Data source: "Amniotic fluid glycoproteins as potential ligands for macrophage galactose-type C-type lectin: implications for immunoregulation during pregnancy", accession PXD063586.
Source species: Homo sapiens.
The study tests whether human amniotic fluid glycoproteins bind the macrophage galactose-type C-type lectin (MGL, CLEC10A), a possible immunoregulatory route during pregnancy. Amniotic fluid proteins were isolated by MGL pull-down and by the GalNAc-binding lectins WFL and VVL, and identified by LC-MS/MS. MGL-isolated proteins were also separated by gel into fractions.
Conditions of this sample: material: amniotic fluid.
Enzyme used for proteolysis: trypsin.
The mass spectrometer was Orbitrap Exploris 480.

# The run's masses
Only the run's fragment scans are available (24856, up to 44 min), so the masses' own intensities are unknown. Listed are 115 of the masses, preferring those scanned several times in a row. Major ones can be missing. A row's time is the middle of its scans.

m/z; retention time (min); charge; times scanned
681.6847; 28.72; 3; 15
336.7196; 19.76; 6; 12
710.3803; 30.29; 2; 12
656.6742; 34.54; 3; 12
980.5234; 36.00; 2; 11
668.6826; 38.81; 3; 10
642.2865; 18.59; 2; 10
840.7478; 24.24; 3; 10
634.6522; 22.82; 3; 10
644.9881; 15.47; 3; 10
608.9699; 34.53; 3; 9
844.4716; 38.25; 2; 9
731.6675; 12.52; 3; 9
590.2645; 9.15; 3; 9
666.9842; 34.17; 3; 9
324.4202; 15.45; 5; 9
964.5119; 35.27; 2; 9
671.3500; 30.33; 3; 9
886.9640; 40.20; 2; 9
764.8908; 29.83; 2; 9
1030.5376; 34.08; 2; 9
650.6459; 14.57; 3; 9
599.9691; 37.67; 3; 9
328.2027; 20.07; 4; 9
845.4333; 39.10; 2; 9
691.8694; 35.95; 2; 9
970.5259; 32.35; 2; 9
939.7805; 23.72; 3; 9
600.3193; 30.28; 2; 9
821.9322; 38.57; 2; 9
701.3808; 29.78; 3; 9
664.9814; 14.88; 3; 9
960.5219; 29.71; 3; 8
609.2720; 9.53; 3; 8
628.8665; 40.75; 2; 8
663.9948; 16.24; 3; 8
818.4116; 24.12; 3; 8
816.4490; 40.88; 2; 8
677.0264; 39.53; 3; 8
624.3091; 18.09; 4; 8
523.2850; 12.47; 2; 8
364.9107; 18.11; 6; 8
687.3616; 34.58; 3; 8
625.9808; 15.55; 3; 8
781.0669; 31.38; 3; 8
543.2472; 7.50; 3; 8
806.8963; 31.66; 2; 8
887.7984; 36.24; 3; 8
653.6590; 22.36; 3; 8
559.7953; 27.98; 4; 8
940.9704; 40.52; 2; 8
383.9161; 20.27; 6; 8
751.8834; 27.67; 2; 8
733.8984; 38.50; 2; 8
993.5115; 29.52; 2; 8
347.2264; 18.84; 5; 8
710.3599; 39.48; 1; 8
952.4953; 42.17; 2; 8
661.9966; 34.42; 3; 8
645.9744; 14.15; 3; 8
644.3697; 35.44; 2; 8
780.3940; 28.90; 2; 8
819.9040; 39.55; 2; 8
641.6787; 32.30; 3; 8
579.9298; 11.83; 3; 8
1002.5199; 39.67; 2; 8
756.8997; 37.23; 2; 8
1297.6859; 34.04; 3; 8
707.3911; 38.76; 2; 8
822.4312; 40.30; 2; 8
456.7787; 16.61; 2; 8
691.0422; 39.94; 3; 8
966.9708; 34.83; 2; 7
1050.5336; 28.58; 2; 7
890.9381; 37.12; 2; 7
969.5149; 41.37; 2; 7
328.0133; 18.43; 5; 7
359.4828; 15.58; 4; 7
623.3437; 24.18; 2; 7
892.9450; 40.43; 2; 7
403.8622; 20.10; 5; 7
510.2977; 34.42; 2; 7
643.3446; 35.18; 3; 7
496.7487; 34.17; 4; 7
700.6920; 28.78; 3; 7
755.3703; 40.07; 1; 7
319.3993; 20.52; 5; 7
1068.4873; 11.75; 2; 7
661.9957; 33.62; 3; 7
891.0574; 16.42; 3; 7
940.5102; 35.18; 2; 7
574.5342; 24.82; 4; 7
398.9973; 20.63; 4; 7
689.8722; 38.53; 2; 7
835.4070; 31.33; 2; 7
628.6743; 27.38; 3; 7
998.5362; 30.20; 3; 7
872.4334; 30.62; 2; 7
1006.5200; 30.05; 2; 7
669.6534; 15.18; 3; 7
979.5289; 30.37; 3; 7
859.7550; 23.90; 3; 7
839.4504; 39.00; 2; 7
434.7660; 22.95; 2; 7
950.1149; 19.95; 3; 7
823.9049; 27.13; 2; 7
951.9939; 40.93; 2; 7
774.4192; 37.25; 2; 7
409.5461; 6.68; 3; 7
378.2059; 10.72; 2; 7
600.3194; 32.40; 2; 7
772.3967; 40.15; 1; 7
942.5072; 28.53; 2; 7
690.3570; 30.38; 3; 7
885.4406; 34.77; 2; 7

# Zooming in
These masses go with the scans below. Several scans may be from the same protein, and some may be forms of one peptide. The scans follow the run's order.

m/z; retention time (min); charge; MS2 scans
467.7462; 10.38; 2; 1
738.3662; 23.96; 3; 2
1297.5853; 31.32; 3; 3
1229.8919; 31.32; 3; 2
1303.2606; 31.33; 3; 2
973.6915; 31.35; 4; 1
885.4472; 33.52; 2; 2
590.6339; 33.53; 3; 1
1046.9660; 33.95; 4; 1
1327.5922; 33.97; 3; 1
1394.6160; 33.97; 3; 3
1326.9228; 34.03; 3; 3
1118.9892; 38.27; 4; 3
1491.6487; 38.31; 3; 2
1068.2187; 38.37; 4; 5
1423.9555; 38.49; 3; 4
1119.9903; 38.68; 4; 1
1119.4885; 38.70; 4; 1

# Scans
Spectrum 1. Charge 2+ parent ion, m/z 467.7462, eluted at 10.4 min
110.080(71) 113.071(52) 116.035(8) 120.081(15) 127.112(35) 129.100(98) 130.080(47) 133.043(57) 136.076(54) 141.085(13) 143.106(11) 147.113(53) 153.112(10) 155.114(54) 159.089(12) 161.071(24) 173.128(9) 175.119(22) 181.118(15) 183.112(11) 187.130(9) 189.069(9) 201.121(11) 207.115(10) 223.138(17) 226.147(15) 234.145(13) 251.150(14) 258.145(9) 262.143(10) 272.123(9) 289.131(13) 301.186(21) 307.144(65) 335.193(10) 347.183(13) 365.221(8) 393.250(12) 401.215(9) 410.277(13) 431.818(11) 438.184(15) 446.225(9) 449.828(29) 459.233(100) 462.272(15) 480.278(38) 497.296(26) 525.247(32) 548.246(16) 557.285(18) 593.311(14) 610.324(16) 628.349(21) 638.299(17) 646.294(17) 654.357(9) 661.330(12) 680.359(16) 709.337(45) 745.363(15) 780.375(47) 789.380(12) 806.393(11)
Best match: (+26)-KAALSMC(cam)K
Assignment confidence: 90%
Runners-up: -
Annotated peaks:
p-NH3++	459.23
y2+	307.14
imm C(cam)	133.04
y1+	147.11
y7+	780.38
y6+	709.34
b5-NH3+	480.28
b6+	628.35
y5+	638.30
y3+	438.18
b4+	410.28
y2-H2O+	289.13
b4-NH3+	393.25

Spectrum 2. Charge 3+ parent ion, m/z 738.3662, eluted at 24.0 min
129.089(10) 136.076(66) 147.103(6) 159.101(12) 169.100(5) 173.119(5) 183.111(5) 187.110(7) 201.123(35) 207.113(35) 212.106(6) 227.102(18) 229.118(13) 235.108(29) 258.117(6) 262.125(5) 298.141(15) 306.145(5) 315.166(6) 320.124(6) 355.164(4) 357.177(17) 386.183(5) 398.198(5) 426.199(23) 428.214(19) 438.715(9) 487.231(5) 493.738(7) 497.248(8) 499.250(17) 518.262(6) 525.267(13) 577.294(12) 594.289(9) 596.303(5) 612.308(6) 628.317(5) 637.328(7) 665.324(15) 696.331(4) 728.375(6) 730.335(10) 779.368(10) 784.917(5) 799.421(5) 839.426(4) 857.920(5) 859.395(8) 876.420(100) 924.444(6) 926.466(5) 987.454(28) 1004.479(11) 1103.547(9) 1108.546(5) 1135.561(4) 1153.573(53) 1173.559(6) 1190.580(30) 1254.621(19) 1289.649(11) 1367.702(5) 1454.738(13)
Best match: DLQAAPEAQVSVQPNFQQDK
Assignment confidence: 99%
Runners-up: -
Annotated peaks:
y7+	876.42
a2+	201.12
y10+	1190.58
y8-NH3+	987.45
internal-PEAQ	426.20
b4+	428.21
internal-PE	227.10
b5+	499.25
b3+	357.18
internal-APE	298.14
y5+	665.32
internal-PEAQV	525.27
b2+	229.12
y11+	1289.65
y8+	1004.48
y6+	779.37
y9+	1103.55
y7++	438.72
y7-NH3+	859.40
y8-H2O++	493.74
y4+	518.26
internal-QVS	315.17
y10-NH3+	1173.56
b9+	924.44
b6+	596.30
y15++	857.92
internal-QPNF	487.23

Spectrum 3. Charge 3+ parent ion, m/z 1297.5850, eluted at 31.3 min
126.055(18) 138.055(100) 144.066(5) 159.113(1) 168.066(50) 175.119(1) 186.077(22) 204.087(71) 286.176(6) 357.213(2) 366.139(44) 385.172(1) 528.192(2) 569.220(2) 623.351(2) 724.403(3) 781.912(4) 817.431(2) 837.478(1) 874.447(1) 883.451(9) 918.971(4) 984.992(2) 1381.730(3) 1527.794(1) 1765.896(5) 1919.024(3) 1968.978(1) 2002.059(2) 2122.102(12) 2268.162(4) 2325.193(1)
Best match: SVVAPATDGGLN(HexNAc5Hex5Fuc1)LTSTFLR
Assignment confidence: 90%
Runners-up: -
Annotated peaks:
HexNAc fragment oxonium	138.06
HexNAc oxonium	204.09
HexNAc-2H2O oxonium	168.07
HexHexNAc oxonium	366.14
HexNAc-H2O oxonium	186.08
Y1+	2122.10
b3+	286.18
HexNAc fragment oxonium	144.07
y15++	781.91
Y1+Fuc+	2268.16
y6+	724.40
Y0+	1919.02
b4+	357.21
y5+	623.35
y16++	817.43
Hex2HexNAc oxonium	528.19
y7+	837.48
internal-PATD	385.17
a2+	159.11
Y2+	2325.19
y1+	175.12

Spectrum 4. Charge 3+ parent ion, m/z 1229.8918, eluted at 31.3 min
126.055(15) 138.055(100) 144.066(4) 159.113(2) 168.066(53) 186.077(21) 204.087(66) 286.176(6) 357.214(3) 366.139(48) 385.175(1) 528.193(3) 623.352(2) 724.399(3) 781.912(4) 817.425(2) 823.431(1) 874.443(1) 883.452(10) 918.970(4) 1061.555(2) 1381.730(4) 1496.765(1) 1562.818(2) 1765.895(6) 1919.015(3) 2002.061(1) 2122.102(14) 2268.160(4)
Best match: SVVAPATDGGLN(HexNAc4Hex5Fuc1)LTSTFLR
Assignment confidence: 90%
Runners-up: -
Annotated peaks:
HexNAc fragment oxonium	138.06
HexNAc oxonium	204.09
HexNAc-2H2O oxonium	168.07
HexHexNAc oxonium	366.14
HexNAc-H2O oxonium	186.08
Y1+	2122.10
b3+	286.18
HexNAc fragment oxonium	144.07
y15++	781.91
Y1+Fuc+	2268.16
Hex2HexNAc oxonium	528.19
Y0+	1919.02
y6+	724.40
b4+	357.21
Y1++	1061.56
y5+	623.35
y16++	817.43
y15+	1562.82
a2+	159.11
internal-PATD	385.18

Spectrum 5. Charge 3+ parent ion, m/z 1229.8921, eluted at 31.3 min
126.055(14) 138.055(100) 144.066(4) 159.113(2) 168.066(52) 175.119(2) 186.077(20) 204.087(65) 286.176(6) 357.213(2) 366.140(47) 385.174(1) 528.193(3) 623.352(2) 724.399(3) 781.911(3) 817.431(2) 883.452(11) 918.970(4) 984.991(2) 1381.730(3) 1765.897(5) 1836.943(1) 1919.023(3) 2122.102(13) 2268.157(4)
Best match: SVVAPATDGGLN(HexNAc4Hex5Fuc1)LTSTFLR
Assignment confidence: 90%
Runners-up: -
Annotated peaks:
HexNAc fragment oxonium	138.06
HexNAc oxonium	204.09
HexNAc-2H2O oxonium	168.07
HexHexNAc oxonium	366.14
HexNAc-H2O oxonium	186.08
Y1+	2122.10
b3+	286.18
HexNAc fragment oxonium	144.07
Y1+Fuc+	2268.16
y15++	781.91
y6+	724.40
Hex2HexNAc oxonium	528.19
Y0+	1919.02
b4+	357.21
y5+	623.35
y16++	817.43
a2+	159.11
y1+	175.12
internal-PATD	385.17

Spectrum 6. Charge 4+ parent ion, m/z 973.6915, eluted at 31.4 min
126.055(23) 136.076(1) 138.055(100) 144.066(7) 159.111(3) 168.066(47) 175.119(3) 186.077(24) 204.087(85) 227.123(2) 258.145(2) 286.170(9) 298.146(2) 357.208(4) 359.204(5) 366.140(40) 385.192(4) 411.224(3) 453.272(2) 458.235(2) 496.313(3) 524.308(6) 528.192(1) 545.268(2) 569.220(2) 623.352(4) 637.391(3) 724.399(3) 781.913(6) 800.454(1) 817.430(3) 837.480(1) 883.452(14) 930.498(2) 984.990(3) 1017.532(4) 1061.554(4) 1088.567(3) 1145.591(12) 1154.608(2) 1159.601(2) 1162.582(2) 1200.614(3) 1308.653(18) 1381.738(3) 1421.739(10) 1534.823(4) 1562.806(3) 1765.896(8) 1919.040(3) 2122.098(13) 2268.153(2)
Best match: SVVAPATDGGLN(HexNAc5Hex5Fuc1)LTSTFLR via the M+1 peak
Assignment confidence: 90%
Runners-up: -
Annotated peaks:
HexNAc fragment oxonium	138.06
HexNAc oxonium	204.09
HexNAc-2H2O oxonium	168.07
HexHexNAc oxonium	366.14
HexNAc-H2O oxonium	186.08
Y1+	2122.10
HexNAc fragment oxonium	144.07
y15++	781.91
Y1++	1061.55
y5+	623.35
y6+	724.40
y1+	175.12
a2+	159.11
y15+	1562.81
y16++	817.43
Y1+Fuc+	2268.15
y7+	837.48
Hex2HexNAc oxonium	528.19

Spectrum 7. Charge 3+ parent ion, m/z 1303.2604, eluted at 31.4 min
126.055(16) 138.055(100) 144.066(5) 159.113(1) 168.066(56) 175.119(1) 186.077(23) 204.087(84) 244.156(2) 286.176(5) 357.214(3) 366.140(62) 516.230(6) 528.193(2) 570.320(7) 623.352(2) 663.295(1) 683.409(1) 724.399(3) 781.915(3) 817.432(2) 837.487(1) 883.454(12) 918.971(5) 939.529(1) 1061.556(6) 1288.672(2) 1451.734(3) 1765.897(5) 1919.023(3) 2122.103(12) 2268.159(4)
Best match: SVVAPATDGGLNLTSTFLR with an N-glycan of about 1988 Da, composition not settled, taking the precursor as the M+1 isotope peak
Assignment confidence: 90%
Runners-up: -
Annotated peaks:
HexNAc fragment oxonium	138.06
HexNAc oxonium	204.09
HexHexNAc oxonium	366.14
HexNAc-2H2O oxonium	168.07
HexNAc-H2O oxonium	186.08
Y1+	2122.10
Y1++	1061.56
b3+	286.18
HexNAc fragment oxonium	144.07
b4+	357.21
y6+	724.40
y15++	781.92
Y0+	1919.02
y5+	623.35
Hex2HexNAc oxonium	528.19
y16++	817.43
y1+	175.12
y7+	837.49
a2+	159.11

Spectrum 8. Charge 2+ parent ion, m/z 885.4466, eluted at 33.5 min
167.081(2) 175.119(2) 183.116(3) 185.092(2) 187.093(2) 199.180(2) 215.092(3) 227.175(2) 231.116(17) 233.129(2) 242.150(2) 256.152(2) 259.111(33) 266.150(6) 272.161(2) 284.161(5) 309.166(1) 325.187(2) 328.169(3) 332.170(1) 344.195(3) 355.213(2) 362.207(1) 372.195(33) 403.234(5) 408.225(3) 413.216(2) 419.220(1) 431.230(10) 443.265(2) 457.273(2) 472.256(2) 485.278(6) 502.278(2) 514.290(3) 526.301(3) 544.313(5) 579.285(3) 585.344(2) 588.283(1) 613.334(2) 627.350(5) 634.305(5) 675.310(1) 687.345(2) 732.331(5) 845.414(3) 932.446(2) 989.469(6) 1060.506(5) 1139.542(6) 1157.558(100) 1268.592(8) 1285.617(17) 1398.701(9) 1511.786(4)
Best match: (+26)-TMLLQPAGSLGSYSYR
Assignment confidence: 85%
Runners-up: -
Annotated peaks:
y11+	1157.56
b3+	372.20
b2+	259.11
a2+	231.12
y12+	1285.62
y13+	1398.70
y12-NH3+	1268.59
y9+	989.47
b4+	485.28
y11-H2O+	1139.54
y12-H2O++	634.31
y10+	1060.51
y6+	732.33
y14+	1511.79
y11++	579.29
y7+	845.41
b5+	613.33
a5+	585.34
internal-LL	227.18
y8+	932.45
internal-LL-CO	199.18
internal-LQ	242.15
y1+	175.12
y5+	675.31
y4+	588.28

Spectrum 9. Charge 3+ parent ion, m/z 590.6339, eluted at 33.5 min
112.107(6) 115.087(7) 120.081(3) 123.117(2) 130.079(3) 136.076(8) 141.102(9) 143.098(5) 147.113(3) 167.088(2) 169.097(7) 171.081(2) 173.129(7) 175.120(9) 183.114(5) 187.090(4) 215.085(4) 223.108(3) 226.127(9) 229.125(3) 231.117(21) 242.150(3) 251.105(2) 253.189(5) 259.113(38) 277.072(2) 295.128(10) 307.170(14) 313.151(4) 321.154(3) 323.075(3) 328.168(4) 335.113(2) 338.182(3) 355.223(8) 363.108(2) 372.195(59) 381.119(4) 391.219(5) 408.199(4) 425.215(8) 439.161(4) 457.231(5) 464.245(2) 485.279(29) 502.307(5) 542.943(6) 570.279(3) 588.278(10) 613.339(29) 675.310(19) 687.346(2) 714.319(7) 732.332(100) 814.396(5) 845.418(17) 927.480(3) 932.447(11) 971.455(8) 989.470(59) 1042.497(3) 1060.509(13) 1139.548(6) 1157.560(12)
The same neutral mass as scan 8, in a different charge state and at about the same time. Shared peaks include that scan's y4+, y5+, y6+, y7+, y8+, y9+, y10+ and y11+.
Best match: (+26)-TMLLQPAGSLGSYSYR
Assignment confidence: 85%
Runners-up: -
Annotated peaks:
y6+	732.33
b3+	372.20
y9+	989.47
b2+	259.11
b5+	613.34
b4+	485.28
a2+	231.12
y5+	675.31
y7+	845.42
y10+	1060.51
y11+	1157.56
y8+	932.45
y4+	588.28
y1+	175.12
internal-PA-CO	141.10
y3+	425.22
imm Y	136.08
y9-H2O+	971.46
internal-PA	169.10
y6-H2O+	714.32
y11-H2O+	1139.55
internal-PAGS	313.15
y11-H2O++	570.28
y2-NH3+	321.15
internal-SY-CO	223.11
y10-H2O+	1042.50
internal-LQ	242.15
y2+	338.18
internal-SY	251.11

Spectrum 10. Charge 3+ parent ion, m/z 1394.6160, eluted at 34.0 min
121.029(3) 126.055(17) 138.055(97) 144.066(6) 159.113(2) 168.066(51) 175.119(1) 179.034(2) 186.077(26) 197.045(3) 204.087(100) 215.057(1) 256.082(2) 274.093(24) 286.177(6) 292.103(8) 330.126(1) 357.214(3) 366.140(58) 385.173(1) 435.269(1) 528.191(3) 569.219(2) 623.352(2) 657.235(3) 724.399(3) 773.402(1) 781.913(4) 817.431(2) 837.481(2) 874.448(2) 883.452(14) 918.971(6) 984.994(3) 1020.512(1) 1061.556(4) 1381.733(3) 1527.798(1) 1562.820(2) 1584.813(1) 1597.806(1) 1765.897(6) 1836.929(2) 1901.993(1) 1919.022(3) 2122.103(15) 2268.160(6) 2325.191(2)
Best match: SVVAPATDGGLN(HexNAc5Hex5Fuc1NeuAc1)LTSTFLR
Assignment confidence: 90%
Runners-up: -
Annotated peaks:
HexNAc oxonium	204.09
HexNAc fragment oxonium	138.06
HexHexNAc oxonium	366.14
HexNAc-2H2O oxonium	168.07
HexNAc-H2O oxonium	186.08
NeuAc-H2O oxonium	274.09
Y1+	2122.10
NeuAc oxonium	292.10
b3+	286.18
HexNAc fragment oxonium	144.07
Y1+Fuc+	2268.16
Y1++	1061.56
y15++	781.91
HexHexNAcNeuAc oxonium	657.24
y6+	724.40
Y0+	1919.02
b4+	357.21
Hex2HexNAc oxonium	528.19
y5+	623.35
y15+	1562.82
y7+	837.48
y16++	817.43
a2+	159.11
Y2+	2325.19
internal-PATD	385.17
y3+	435.27
y15-NH3++	773.40
y1+	175.12

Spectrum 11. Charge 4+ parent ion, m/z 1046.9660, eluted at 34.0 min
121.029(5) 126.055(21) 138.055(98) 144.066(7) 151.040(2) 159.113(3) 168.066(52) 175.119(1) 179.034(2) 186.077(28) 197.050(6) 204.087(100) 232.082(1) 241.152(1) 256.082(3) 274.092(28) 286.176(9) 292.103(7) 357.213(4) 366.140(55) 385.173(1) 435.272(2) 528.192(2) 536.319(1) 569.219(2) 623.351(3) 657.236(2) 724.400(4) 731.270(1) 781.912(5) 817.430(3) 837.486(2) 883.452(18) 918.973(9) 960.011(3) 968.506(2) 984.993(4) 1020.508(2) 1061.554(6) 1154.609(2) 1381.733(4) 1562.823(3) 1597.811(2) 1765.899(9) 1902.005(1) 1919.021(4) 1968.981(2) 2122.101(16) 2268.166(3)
Best match: SVVAPATDGGLNLTSTFLR, glycosylated (about 2264 Da of glycan, composition uncertain), taking the precursor as the M+2 isotope peak
Assignment confidence: 90%
Runners-up: -
Annotated peaks:
HexNAc oxonium	204.09
HexNAc fragment oxonium	138.06
HexHexNAc oxonium	366.14
HexNAc-2H2O oxonium	168.07
HexNAc-H2O oxonium	186.08
Y1+	2122.10
b3+	286.18
HexNAc fragment oxonium	144.07
Y1++	1061.55
y15++	781.91
b4+	357.21
y6+	724.40
Y0+	1919.02
Y1+Fuc+	2268.17
y5+	623.35
Y0++	960.01
y15+	1562.82
y16++	817.43
a2+	159.11
Hex2HexNAc oxonium	528.19
y7+	837.49
b11+	968.51
y3+	435.27
internal-PATD	385.17
y1+	175.12
y4+	536.32

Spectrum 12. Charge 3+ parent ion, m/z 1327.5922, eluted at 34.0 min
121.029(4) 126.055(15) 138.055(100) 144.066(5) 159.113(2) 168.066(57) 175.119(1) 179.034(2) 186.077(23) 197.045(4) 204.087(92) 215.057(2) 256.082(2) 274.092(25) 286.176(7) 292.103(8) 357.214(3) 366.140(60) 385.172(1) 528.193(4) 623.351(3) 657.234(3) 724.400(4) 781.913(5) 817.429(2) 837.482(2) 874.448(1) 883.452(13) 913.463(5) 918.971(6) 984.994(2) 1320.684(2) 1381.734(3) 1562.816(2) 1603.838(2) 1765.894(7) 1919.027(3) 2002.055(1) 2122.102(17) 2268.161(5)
Best match: SVVAPATDGGLN(HexNAc4Hex5Fuc1NeuAc1)LTSTFLR via the M+2 peak
Assignment confidence: 90%
Runners-up: -
Annotated peaks:
HexNAc fragment oxonium	138.06
HexNAc oxonium	204.09
HexHexNAc oxonium	366.14
HexNAc-2H2O oxonium	168.07
NeuAc-H2O oxonium	274.09
HexNAc-H2O oxonium	186.08
Y1+	2122.10
NeuAc oxonium	292.10
b3+	286.18
Y1+Fuc+	2268.16
HexNAc fragment oxonium	144.07
y15++	781.91
Hex2HexNAc oxonium	528.19
y6+	724.40
b4+	357.21
Y0+	1919.03
HexHexNAcNeuAc oxonium	657.23
y5+	623.35
y16++	817.43
y15+	1562.82
y7+	837.48
a2+	159.11
internal-PATD	385.17
y1+	175.12

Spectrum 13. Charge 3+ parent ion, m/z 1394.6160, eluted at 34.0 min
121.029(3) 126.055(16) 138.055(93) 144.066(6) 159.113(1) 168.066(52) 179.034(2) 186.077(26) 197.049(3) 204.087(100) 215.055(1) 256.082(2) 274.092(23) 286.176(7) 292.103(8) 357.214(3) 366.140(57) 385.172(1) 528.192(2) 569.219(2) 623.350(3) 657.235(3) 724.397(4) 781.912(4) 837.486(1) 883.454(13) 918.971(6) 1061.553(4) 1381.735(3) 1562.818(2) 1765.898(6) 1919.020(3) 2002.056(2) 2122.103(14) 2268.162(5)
Best match: SVVAPATDGGLN(HexNAc5Hex5Fuc1NeuAc1)LTSTFLR
Assignment confidence: 90%
Runners-up: -
Annotated peaks:
HexNAc oxonium	204.09
HexNAc fragment oxonium	138.06
HexHexNAc oxonium	366.14
HexNAc-2H2O oxonium	168.07
HexNAc-H2O oxonium	186.08
NeuAc-H2O oxonium	274.09
Y1+	2122.10
NeuAc oxonium	292.10
b3+	286.18
HexNAc fragment oxonium	144.07
Y1+Fuc+	2268.16
Y1++	1061.55
y15++	781.91
y6+	724.40
HexHexNAcNeuAc oxonium	657.24
b4+	357.21
Y0+	1919.02
y5+	623.35
Hex2HexNAc oxonium	528.19
y15+	1562.82
a2+	159.11
y7+	837.49
internal-PATD	385.17

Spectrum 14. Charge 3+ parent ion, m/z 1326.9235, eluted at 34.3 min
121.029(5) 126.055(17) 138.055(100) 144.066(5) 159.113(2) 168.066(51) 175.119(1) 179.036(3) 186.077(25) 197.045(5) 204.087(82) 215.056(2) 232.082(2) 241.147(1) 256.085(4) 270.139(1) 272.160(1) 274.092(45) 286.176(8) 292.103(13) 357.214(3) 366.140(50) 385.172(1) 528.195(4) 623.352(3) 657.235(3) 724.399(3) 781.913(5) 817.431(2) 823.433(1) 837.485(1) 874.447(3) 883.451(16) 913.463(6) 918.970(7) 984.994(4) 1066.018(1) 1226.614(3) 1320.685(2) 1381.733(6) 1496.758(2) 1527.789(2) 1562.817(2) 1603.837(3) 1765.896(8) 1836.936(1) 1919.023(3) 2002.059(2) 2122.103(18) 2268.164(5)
Best match: SVVAPATDGGLN(HexNAc4Hex5Fuc1NeuAc1)LTSTFLR
Assignment confidence: 90%
Runners-up: -
Annotated peaks:
HexNAc fragment oxonium	138.06
HexNAc oxonium	204.09
HexNAc-2H2O oxonium	168.07
HexHexNAc oxonium	366.14
NeuAc-H2O oxonium	274.09
HexNAc-H2O oxonium	186.08
Y1+	2122.10
NeuAc oxonium	292.10
b3+	286.18
Y1+Fuc+	2268.16
HexNAc fragment oxonium	144.07
y15++	781.91
Hex2HexNAc oxonium	528.20
Y0+	1919.02
y6+	724.40
b4+	357.21
HexHexNAcNeuAc oxonium	657.24
y5+	623.35
y16++	817.43
a2+	159.11
y15+	1562.82
y7+	837.49
y1+	175.12
internal-PATD	385.17

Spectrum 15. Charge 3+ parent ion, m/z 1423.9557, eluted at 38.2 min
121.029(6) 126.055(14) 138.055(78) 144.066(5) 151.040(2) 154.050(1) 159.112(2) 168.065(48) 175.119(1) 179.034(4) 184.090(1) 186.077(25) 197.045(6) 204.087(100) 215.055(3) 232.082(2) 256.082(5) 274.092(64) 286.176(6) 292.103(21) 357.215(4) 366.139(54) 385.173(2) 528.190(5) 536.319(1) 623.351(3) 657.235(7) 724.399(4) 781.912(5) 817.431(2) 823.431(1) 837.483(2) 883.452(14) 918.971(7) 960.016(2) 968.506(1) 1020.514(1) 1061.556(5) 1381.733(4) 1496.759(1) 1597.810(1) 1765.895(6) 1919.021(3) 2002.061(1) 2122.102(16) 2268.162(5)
Best match: SVVAPATDGGLN(HexNAc4Hex5Fuc1NeuAc2)LTSTFLR
Assignment confidence: 90%
Runners-up: -
Annotated peaks:
HexNAc oxonium	204.09
HexNAc fragment oxonium	138.06
NeuAc-H2O oxonium	274.09
HexHexNAc oxonium	366.14
HexNAc-2H2O oxonium	168.07
HexNAc-H2O oxonium	186.08
NeuAc oxonium	292.10
Y1+	2122.10
HexHexNAcNeuAc oxonium	657.24
b3+	286.18
Hex2HexNAc oxonium	528.19
Y1++	1061.56
Y1+Fuc+	2268.16
y15++	781.91
HexNAc fragment oxonium	144.07
y6+	724.40
b4+	357.22
Y0+	1919.02
y5+	623.35
Y0++	960.02
y16++	817.43
a2+	159.11
y7+	837.48
internal-PATD	385.17
y1+	175.12
b11+	968.51
y4+	536.32

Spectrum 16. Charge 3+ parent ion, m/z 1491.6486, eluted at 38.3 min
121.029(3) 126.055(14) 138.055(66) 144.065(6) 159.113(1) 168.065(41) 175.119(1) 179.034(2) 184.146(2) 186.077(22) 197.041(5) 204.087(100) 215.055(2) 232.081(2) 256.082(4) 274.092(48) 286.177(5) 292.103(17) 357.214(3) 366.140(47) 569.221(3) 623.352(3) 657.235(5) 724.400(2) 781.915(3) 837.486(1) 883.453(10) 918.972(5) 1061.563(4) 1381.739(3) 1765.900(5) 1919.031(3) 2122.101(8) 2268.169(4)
Best match: SVVAPATDGGLN(HexNAc5Hex5Fuc1NeuAc2)LTSTFLR
Assignment confidence: 90%
Runners-up: -
Annotated peaks:
HexNAc oxonium	204.09
HexNAc fragment oxonium	138.06
NeuAc-H2O oxonium	274.09
HexHexNAc oxonium	366.14
HexNAc-2H2O oxonium	168.07
HexNAc-H2O oxonium	186.08
NeuAc oxonium	292.10
Y1+	2122.10
HexNAc fragment oxonium	144.07
b3+	286.18
HexHexNAcNeuAc oxonium	657.24
Y1++	1061.56
Y1+Fuc+	2268.17
b4+	357.21
y15++	781.92
y5+	623.35
Y0+	1919.03
y6+	724.40
a2+	159.11
y1+	175.12
y7+	837.49

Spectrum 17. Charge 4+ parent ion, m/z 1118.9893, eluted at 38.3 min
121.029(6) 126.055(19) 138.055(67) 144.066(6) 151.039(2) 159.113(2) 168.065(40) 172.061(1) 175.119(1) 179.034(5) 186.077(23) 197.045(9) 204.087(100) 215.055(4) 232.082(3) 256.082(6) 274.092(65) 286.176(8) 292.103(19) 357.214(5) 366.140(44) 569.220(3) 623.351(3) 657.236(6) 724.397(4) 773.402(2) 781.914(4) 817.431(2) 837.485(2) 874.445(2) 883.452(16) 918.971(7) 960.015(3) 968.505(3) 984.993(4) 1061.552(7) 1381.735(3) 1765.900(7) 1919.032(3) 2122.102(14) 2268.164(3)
Best match: SVVAPATDGGLN(HexNAc5Hex5Fuc1NeuAc2)LTSTFLR
Assignment confidence: 90%
Runners-up: -
Annotated peaks:
HexNAc oxonium	204.09
HexNAc fragment oxonium	138.06
NeuAc-H2O oxonium	274.09
HexHexNAc oxonium	366.14
HexNAc-2H2O oxonium	168.07
HexNAc-H2O oxonium	186.08
NeuAc oxonium	292.10
Y1+	2122.10
b3+	286.18
Y1++	1061.55
HexNAc fragment oxonium	144.07
HexHexNAcNeuAc oxonium	657.24
b4+	357.21
y6+	724.40
y15++	781.91
Y0+	1919.03
Y0++	960.02
y5+	623.35
b11+	968.51
Y1+Fuc+	2268.16
y16++	817.43
a2+	159.11
y7+	837.49
y15-NH3++	773.40
y1+	175.12

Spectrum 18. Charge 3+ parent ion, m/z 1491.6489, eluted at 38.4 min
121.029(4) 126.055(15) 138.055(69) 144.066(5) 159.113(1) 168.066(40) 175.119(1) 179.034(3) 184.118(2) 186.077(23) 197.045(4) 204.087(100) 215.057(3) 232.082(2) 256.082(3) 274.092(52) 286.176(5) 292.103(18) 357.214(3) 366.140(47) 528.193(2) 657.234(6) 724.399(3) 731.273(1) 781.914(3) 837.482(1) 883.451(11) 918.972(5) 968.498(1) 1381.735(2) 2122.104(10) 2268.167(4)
Best match: SVVAPATDGGLN(HexNAc5Hex5Fuc1NeuAc2)LTSTFLR
Assignment confidence: 90%
Runners-up: -
Annotated peaks:
HexNAc oxonium	204.09
HexNAc fragment oxonium	138.06
NeuAc-H2O oxonium	274.09
HexHexNAc oxonium	366.14
HexNAc-2H2O oxonium	168.07
HexNAc-H2O oxonium	186.08
NeuAc oxonium	292.10
Y1+	2122.10
HexHexNAcNeuAc oxonium	657.23
HexNAc fragment oxonium	144.07
b3+	286.18
Y1+Fuc+	2268.17
y15++	781.91
y6+	724.40
b4+	357.21
Hex2HexNAc oxonium	528.19
y7+	837.48
b11+	968.50
y1+	175.12
a2+	159.11

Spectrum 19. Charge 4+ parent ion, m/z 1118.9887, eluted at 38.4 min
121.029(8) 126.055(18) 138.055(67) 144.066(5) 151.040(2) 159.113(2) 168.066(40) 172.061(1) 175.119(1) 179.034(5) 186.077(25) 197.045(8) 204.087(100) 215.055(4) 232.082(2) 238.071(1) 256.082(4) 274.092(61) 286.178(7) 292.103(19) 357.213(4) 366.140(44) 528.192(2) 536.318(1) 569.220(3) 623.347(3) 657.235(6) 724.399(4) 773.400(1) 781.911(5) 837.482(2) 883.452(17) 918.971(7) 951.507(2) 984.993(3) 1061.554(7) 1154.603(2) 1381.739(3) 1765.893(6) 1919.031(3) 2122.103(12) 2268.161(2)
Best match: SVVAPATDGGLN(HexNAc5Hex5Fuc1NeuAc2)LTSTFLR
Assignment confidence: 90%
Runners-up: -
Annotated peaks:
HexNAc oxonium	204.09
HexNAc fragment oxonium	138.06
NeuAc-H2O oxonium	274.09
HexHexNAc oxonium	366.14
HexNAc-2H2O oxonium	168.07
HexNAc-H2O oxonium	186.08
NeuAc oxonium	292.10
Y1+	2122.10
b3+	286.18
Y1++	1061.55
HexHexNAcNeuAc oxonium	657.24
y15++	781.91
HexNAc fragment oxonium	144.07
b4+	357.21
y6+	724.40
Y0+	1919.03
y5+	623.35
Y1+Fuc+	2268.16
Hex2HexNAc oxonium	528.19
a2+	159.11
y7+	837.48
y4+	536.32
y15-NH3++	773.40
y1+	175.12

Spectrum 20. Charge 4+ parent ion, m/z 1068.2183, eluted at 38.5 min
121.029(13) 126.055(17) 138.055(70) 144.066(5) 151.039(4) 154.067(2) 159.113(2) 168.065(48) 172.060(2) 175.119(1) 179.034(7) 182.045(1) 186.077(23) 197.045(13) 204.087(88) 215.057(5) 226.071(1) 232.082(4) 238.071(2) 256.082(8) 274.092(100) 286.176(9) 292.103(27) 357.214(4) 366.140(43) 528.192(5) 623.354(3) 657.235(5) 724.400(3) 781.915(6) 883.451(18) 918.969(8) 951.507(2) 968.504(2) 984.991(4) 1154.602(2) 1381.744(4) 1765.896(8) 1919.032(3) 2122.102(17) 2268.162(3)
Best match: SVVAPATDGGLN(HexNAc4Hex5Fuc1NeuAc2)LTSTFLR
Assignment confidence: 90%
Runners-up: -
Annotated peaks:
NeuAc-H2O oxonium	274.09
HexNAc oxonium	204.09
HexNAc fragment oxonium	138.06
HexNAc-2H2O oxonium	168.07
HexHexNAc oxonium	366.14
NeuAc oxonium	292.10
HexNAc-H2O oxonium	186.08
Y1+	2122.10
b3+	286.18
y15++	781.92
Hex2HexNAc oxonium	528.19
HexHexNAcNeuAc oxonium	657.24
HexNAc fragment oxonium	144.07
b4+	357.21
y6+	724.40
Y1+Fuc+	2268.16
Y0+	1919.03
y5+	623.35
b11+	968.50
a2+	159.11
y1+	175.12

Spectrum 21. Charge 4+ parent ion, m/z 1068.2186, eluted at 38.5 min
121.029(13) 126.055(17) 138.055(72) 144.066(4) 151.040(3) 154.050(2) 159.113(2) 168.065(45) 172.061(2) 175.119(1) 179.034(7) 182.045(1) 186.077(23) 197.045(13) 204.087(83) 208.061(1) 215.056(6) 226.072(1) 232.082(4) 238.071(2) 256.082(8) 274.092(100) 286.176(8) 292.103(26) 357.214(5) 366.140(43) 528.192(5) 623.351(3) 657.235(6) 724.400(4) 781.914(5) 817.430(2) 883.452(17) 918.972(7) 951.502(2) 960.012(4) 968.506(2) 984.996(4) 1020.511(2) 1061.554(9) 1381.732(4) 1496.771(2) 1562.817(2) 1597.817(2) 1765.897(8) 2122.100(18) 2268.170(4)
Best match: SVVAPATDGGLN(HexNAc4Hex5Fuc1NeuAc2)LTSTFLR
Assignment confidence: 90%
Runners-up: -
Annotated peaks:
NeuAc-H2O oxonium	274.09
HexNAc oxonium	204.09
HexNAc fragment oxonium	138.06
HexNAc-2H2O oxonium	168.07
HexHexNAc oxonium	366.14
NeuAc oxonium	292.10
HexNAc-H2O oxonium	186.08
Y1+	2122.10
Y1++	1061.55
b3+	286.18
HexHexNAcNeuAc oxonium	657.24
y15++	781.91
Hex2HexNAc oxonium	528.19
b4+	357.21
y6+	724.40
HexNAc fragment oxonium	144.07
Y1+Fuc+	2268.17
Y0++	960.01
y5+	623.35
y15+	1562.82
y16++	817.43
a2+	159.11
b11+	968.51
y1+	175.12

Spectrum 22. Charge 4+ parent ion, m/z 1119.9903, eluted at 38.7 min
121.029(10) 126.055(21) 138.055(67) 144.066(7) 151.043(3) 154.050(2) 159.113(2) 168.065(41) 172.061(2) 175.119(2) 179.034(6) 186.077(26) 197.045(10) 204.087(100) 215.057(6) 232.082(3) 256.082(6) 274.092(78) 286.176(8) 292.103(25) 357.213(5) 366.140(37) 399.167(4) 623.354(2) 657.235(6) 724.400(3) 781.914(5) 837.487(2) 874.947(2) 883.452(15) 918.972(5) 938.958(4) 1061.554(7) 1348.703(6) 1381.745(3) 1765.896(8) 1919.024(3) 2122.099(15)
Best match: SVVAPATDGGLNLTSTFLR with an N-glycan of about 2556 Da, composition not settled, taking the precursor as the M+2 isotope peak
Assignment confidence: 90%
Runners-up: -
Annotated peaks:
HexNAc oxonium	204.09
HexNAc fragment oxonium	138.06
HexNAc-2H2O oxonium	168.07
HexHexNAc oxonium	366.14
HexNAc-H2O oxonium	186.08
Y1+	2122.10
b3+	286.18
Y1++	1061.55
HexNAc fragment oxonium	144.07
y15++	781.91
b4+	357.21
Y0+	1919.02
y6+	724.40
y5+	623.35
y1+	175.12
y7+	837.49
a2+	159.11

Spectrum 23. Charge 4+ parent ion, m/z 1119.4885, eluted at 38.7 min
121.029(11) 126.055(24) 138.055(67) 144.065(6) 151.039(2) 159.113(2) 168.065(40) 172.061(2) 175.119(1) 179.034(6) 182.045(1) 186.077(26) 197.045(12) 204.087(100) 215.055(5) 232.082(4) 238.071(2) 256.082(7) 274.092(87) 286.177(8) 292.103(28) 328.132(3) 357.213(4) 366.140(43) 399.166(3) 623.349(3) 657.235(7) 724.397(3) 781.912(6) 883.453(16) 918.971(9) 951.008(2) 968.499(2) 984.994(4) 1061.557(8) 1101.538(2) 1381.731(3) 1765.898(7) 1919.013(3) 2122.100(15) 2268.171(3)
Best match: SVVAPATDGGLN(HexNAc5Hex5Fuc1NeuAc2)LTSTFLR via the M+2 peak
Assignment confidence: 90%
Runners-up: -
Annotated peaks:
HexNAc oxonium	204.09
NeuAc-H2O oxonium	274.09
HexNAc fragment oxonium	138.06
HexHexNAc oxonium	366.14
HexNAc-2H2O oxonium	168.07
NeuAc oxonium	292.10
HexNAc-H2O oxonium	186.08
Y1+	2122.10
Y1++	1061.56
b3+	286.18
HexHexNAcNeuAc oxonium	657.24
HexNAc fragment oxonium	144.07
y15++	781.91
b4+	357.21
Y1+Fuc+	2268.17
Y0+	1919.01
y5+	623.35
y6+	724.40
b11+	968.50
a2+	159.11
y1+	175.12

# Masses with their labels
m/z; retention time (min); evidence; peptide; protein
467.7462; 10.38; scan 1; (+26)-KAALSMC(cam)K; PTGDS
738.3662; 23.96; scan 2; DLQAAPEAQVSVQPNFQQDK; PTGDS
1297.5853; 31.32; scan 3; SVVAPATDGGLN(HexNAc5Hex5Fuc1)LTSTFLR; PTGDS
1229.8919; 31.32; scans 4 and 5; SVVAPATDGGLN(HexNAc4Hex5Fuc1)LTSTFLR; PTGDS
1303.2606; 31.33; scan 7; SVVAPATDGGLNLTSTFLR with an N-glycan of about 1988 Da, composition not settled, taking the precursor as the M+1 isotope peak; PTGDS
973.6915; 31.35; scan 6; SVVAPATDGGLN(HexNAc5Hex5Fuc1)LTSTFLR via the M+1 peak; PTGDS
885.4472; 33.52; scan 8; (+26)-TMLLQPAGSLGSYSYR; PTGDS
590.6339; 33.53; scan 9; (+26)-TMLLQPAGSLGSYSYR; PTGDS
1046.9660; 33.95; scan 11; SVVAPATDGGLNLTSTFLR plus an N-glycan near 2264 Da; its composition is open, taking the precursor as the M+2 isotope peak; PTGDS
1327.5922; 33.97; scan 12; SVVAPATDGGLN(HexNAc4Hex5Fuc1NeuAc1)LTSTFLR via the M+2 peak; PTGDS
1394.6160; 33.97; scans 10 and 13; SVVAPATDGGLN(HexNAc5Hex5Fuc1NeuAc1)LTSTFLR; PTGDS
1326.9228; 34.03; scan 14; SVVAPATDGGLN(HexNAc4Hex5Fuc1NeuAc1)LTSTFLR; PTGDS
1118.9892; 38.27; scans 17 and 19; SVVAPATDGGLN(HexNAc5Hex5Fuc1NeuAc2)LTSTFLR; PTGDS
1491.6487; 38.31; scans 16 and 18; SVVAPATDGGLN(HexNAc5Hex5Fuc1NeuAc2)LTSTFLR; PTGDS
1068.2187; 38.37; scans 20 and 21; SVVAPATDGGLN(HexNAc4Hex5Fuc1NeuAc2)LTSTFLR; PTGDS
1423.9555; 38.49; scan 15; SVVAPATDGGLN(HexNAc4Hex5Fuc1NeuAc2)LTSTFLR; PTGDS
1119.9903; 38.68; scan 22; SVVAPATDGGLNLTSTFLR plus an N-glycan near 2556 Da; its composition is open, taking the precursor as the M+2 isotope peak; PTGDS
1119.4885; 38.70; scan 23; SVVAPATDGGLN(HexNAc5Hex5Fuc1NeuAc2)LTSTFLR via the M+2 peak; PTGDS

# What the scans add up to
- Scans 1, 2, 3, 4, 5, 6, 7, 8, 9, 10, 11, 12, 13, 14, 15, 16, 17, 18, 19, 20, 21, 22 and 23: 4 peptides of Prostaglandin-H2 D-isomerase (PTGDS, P41222). These scans cover residues 19-38, 59-85 and 93-108 of its 190 residues.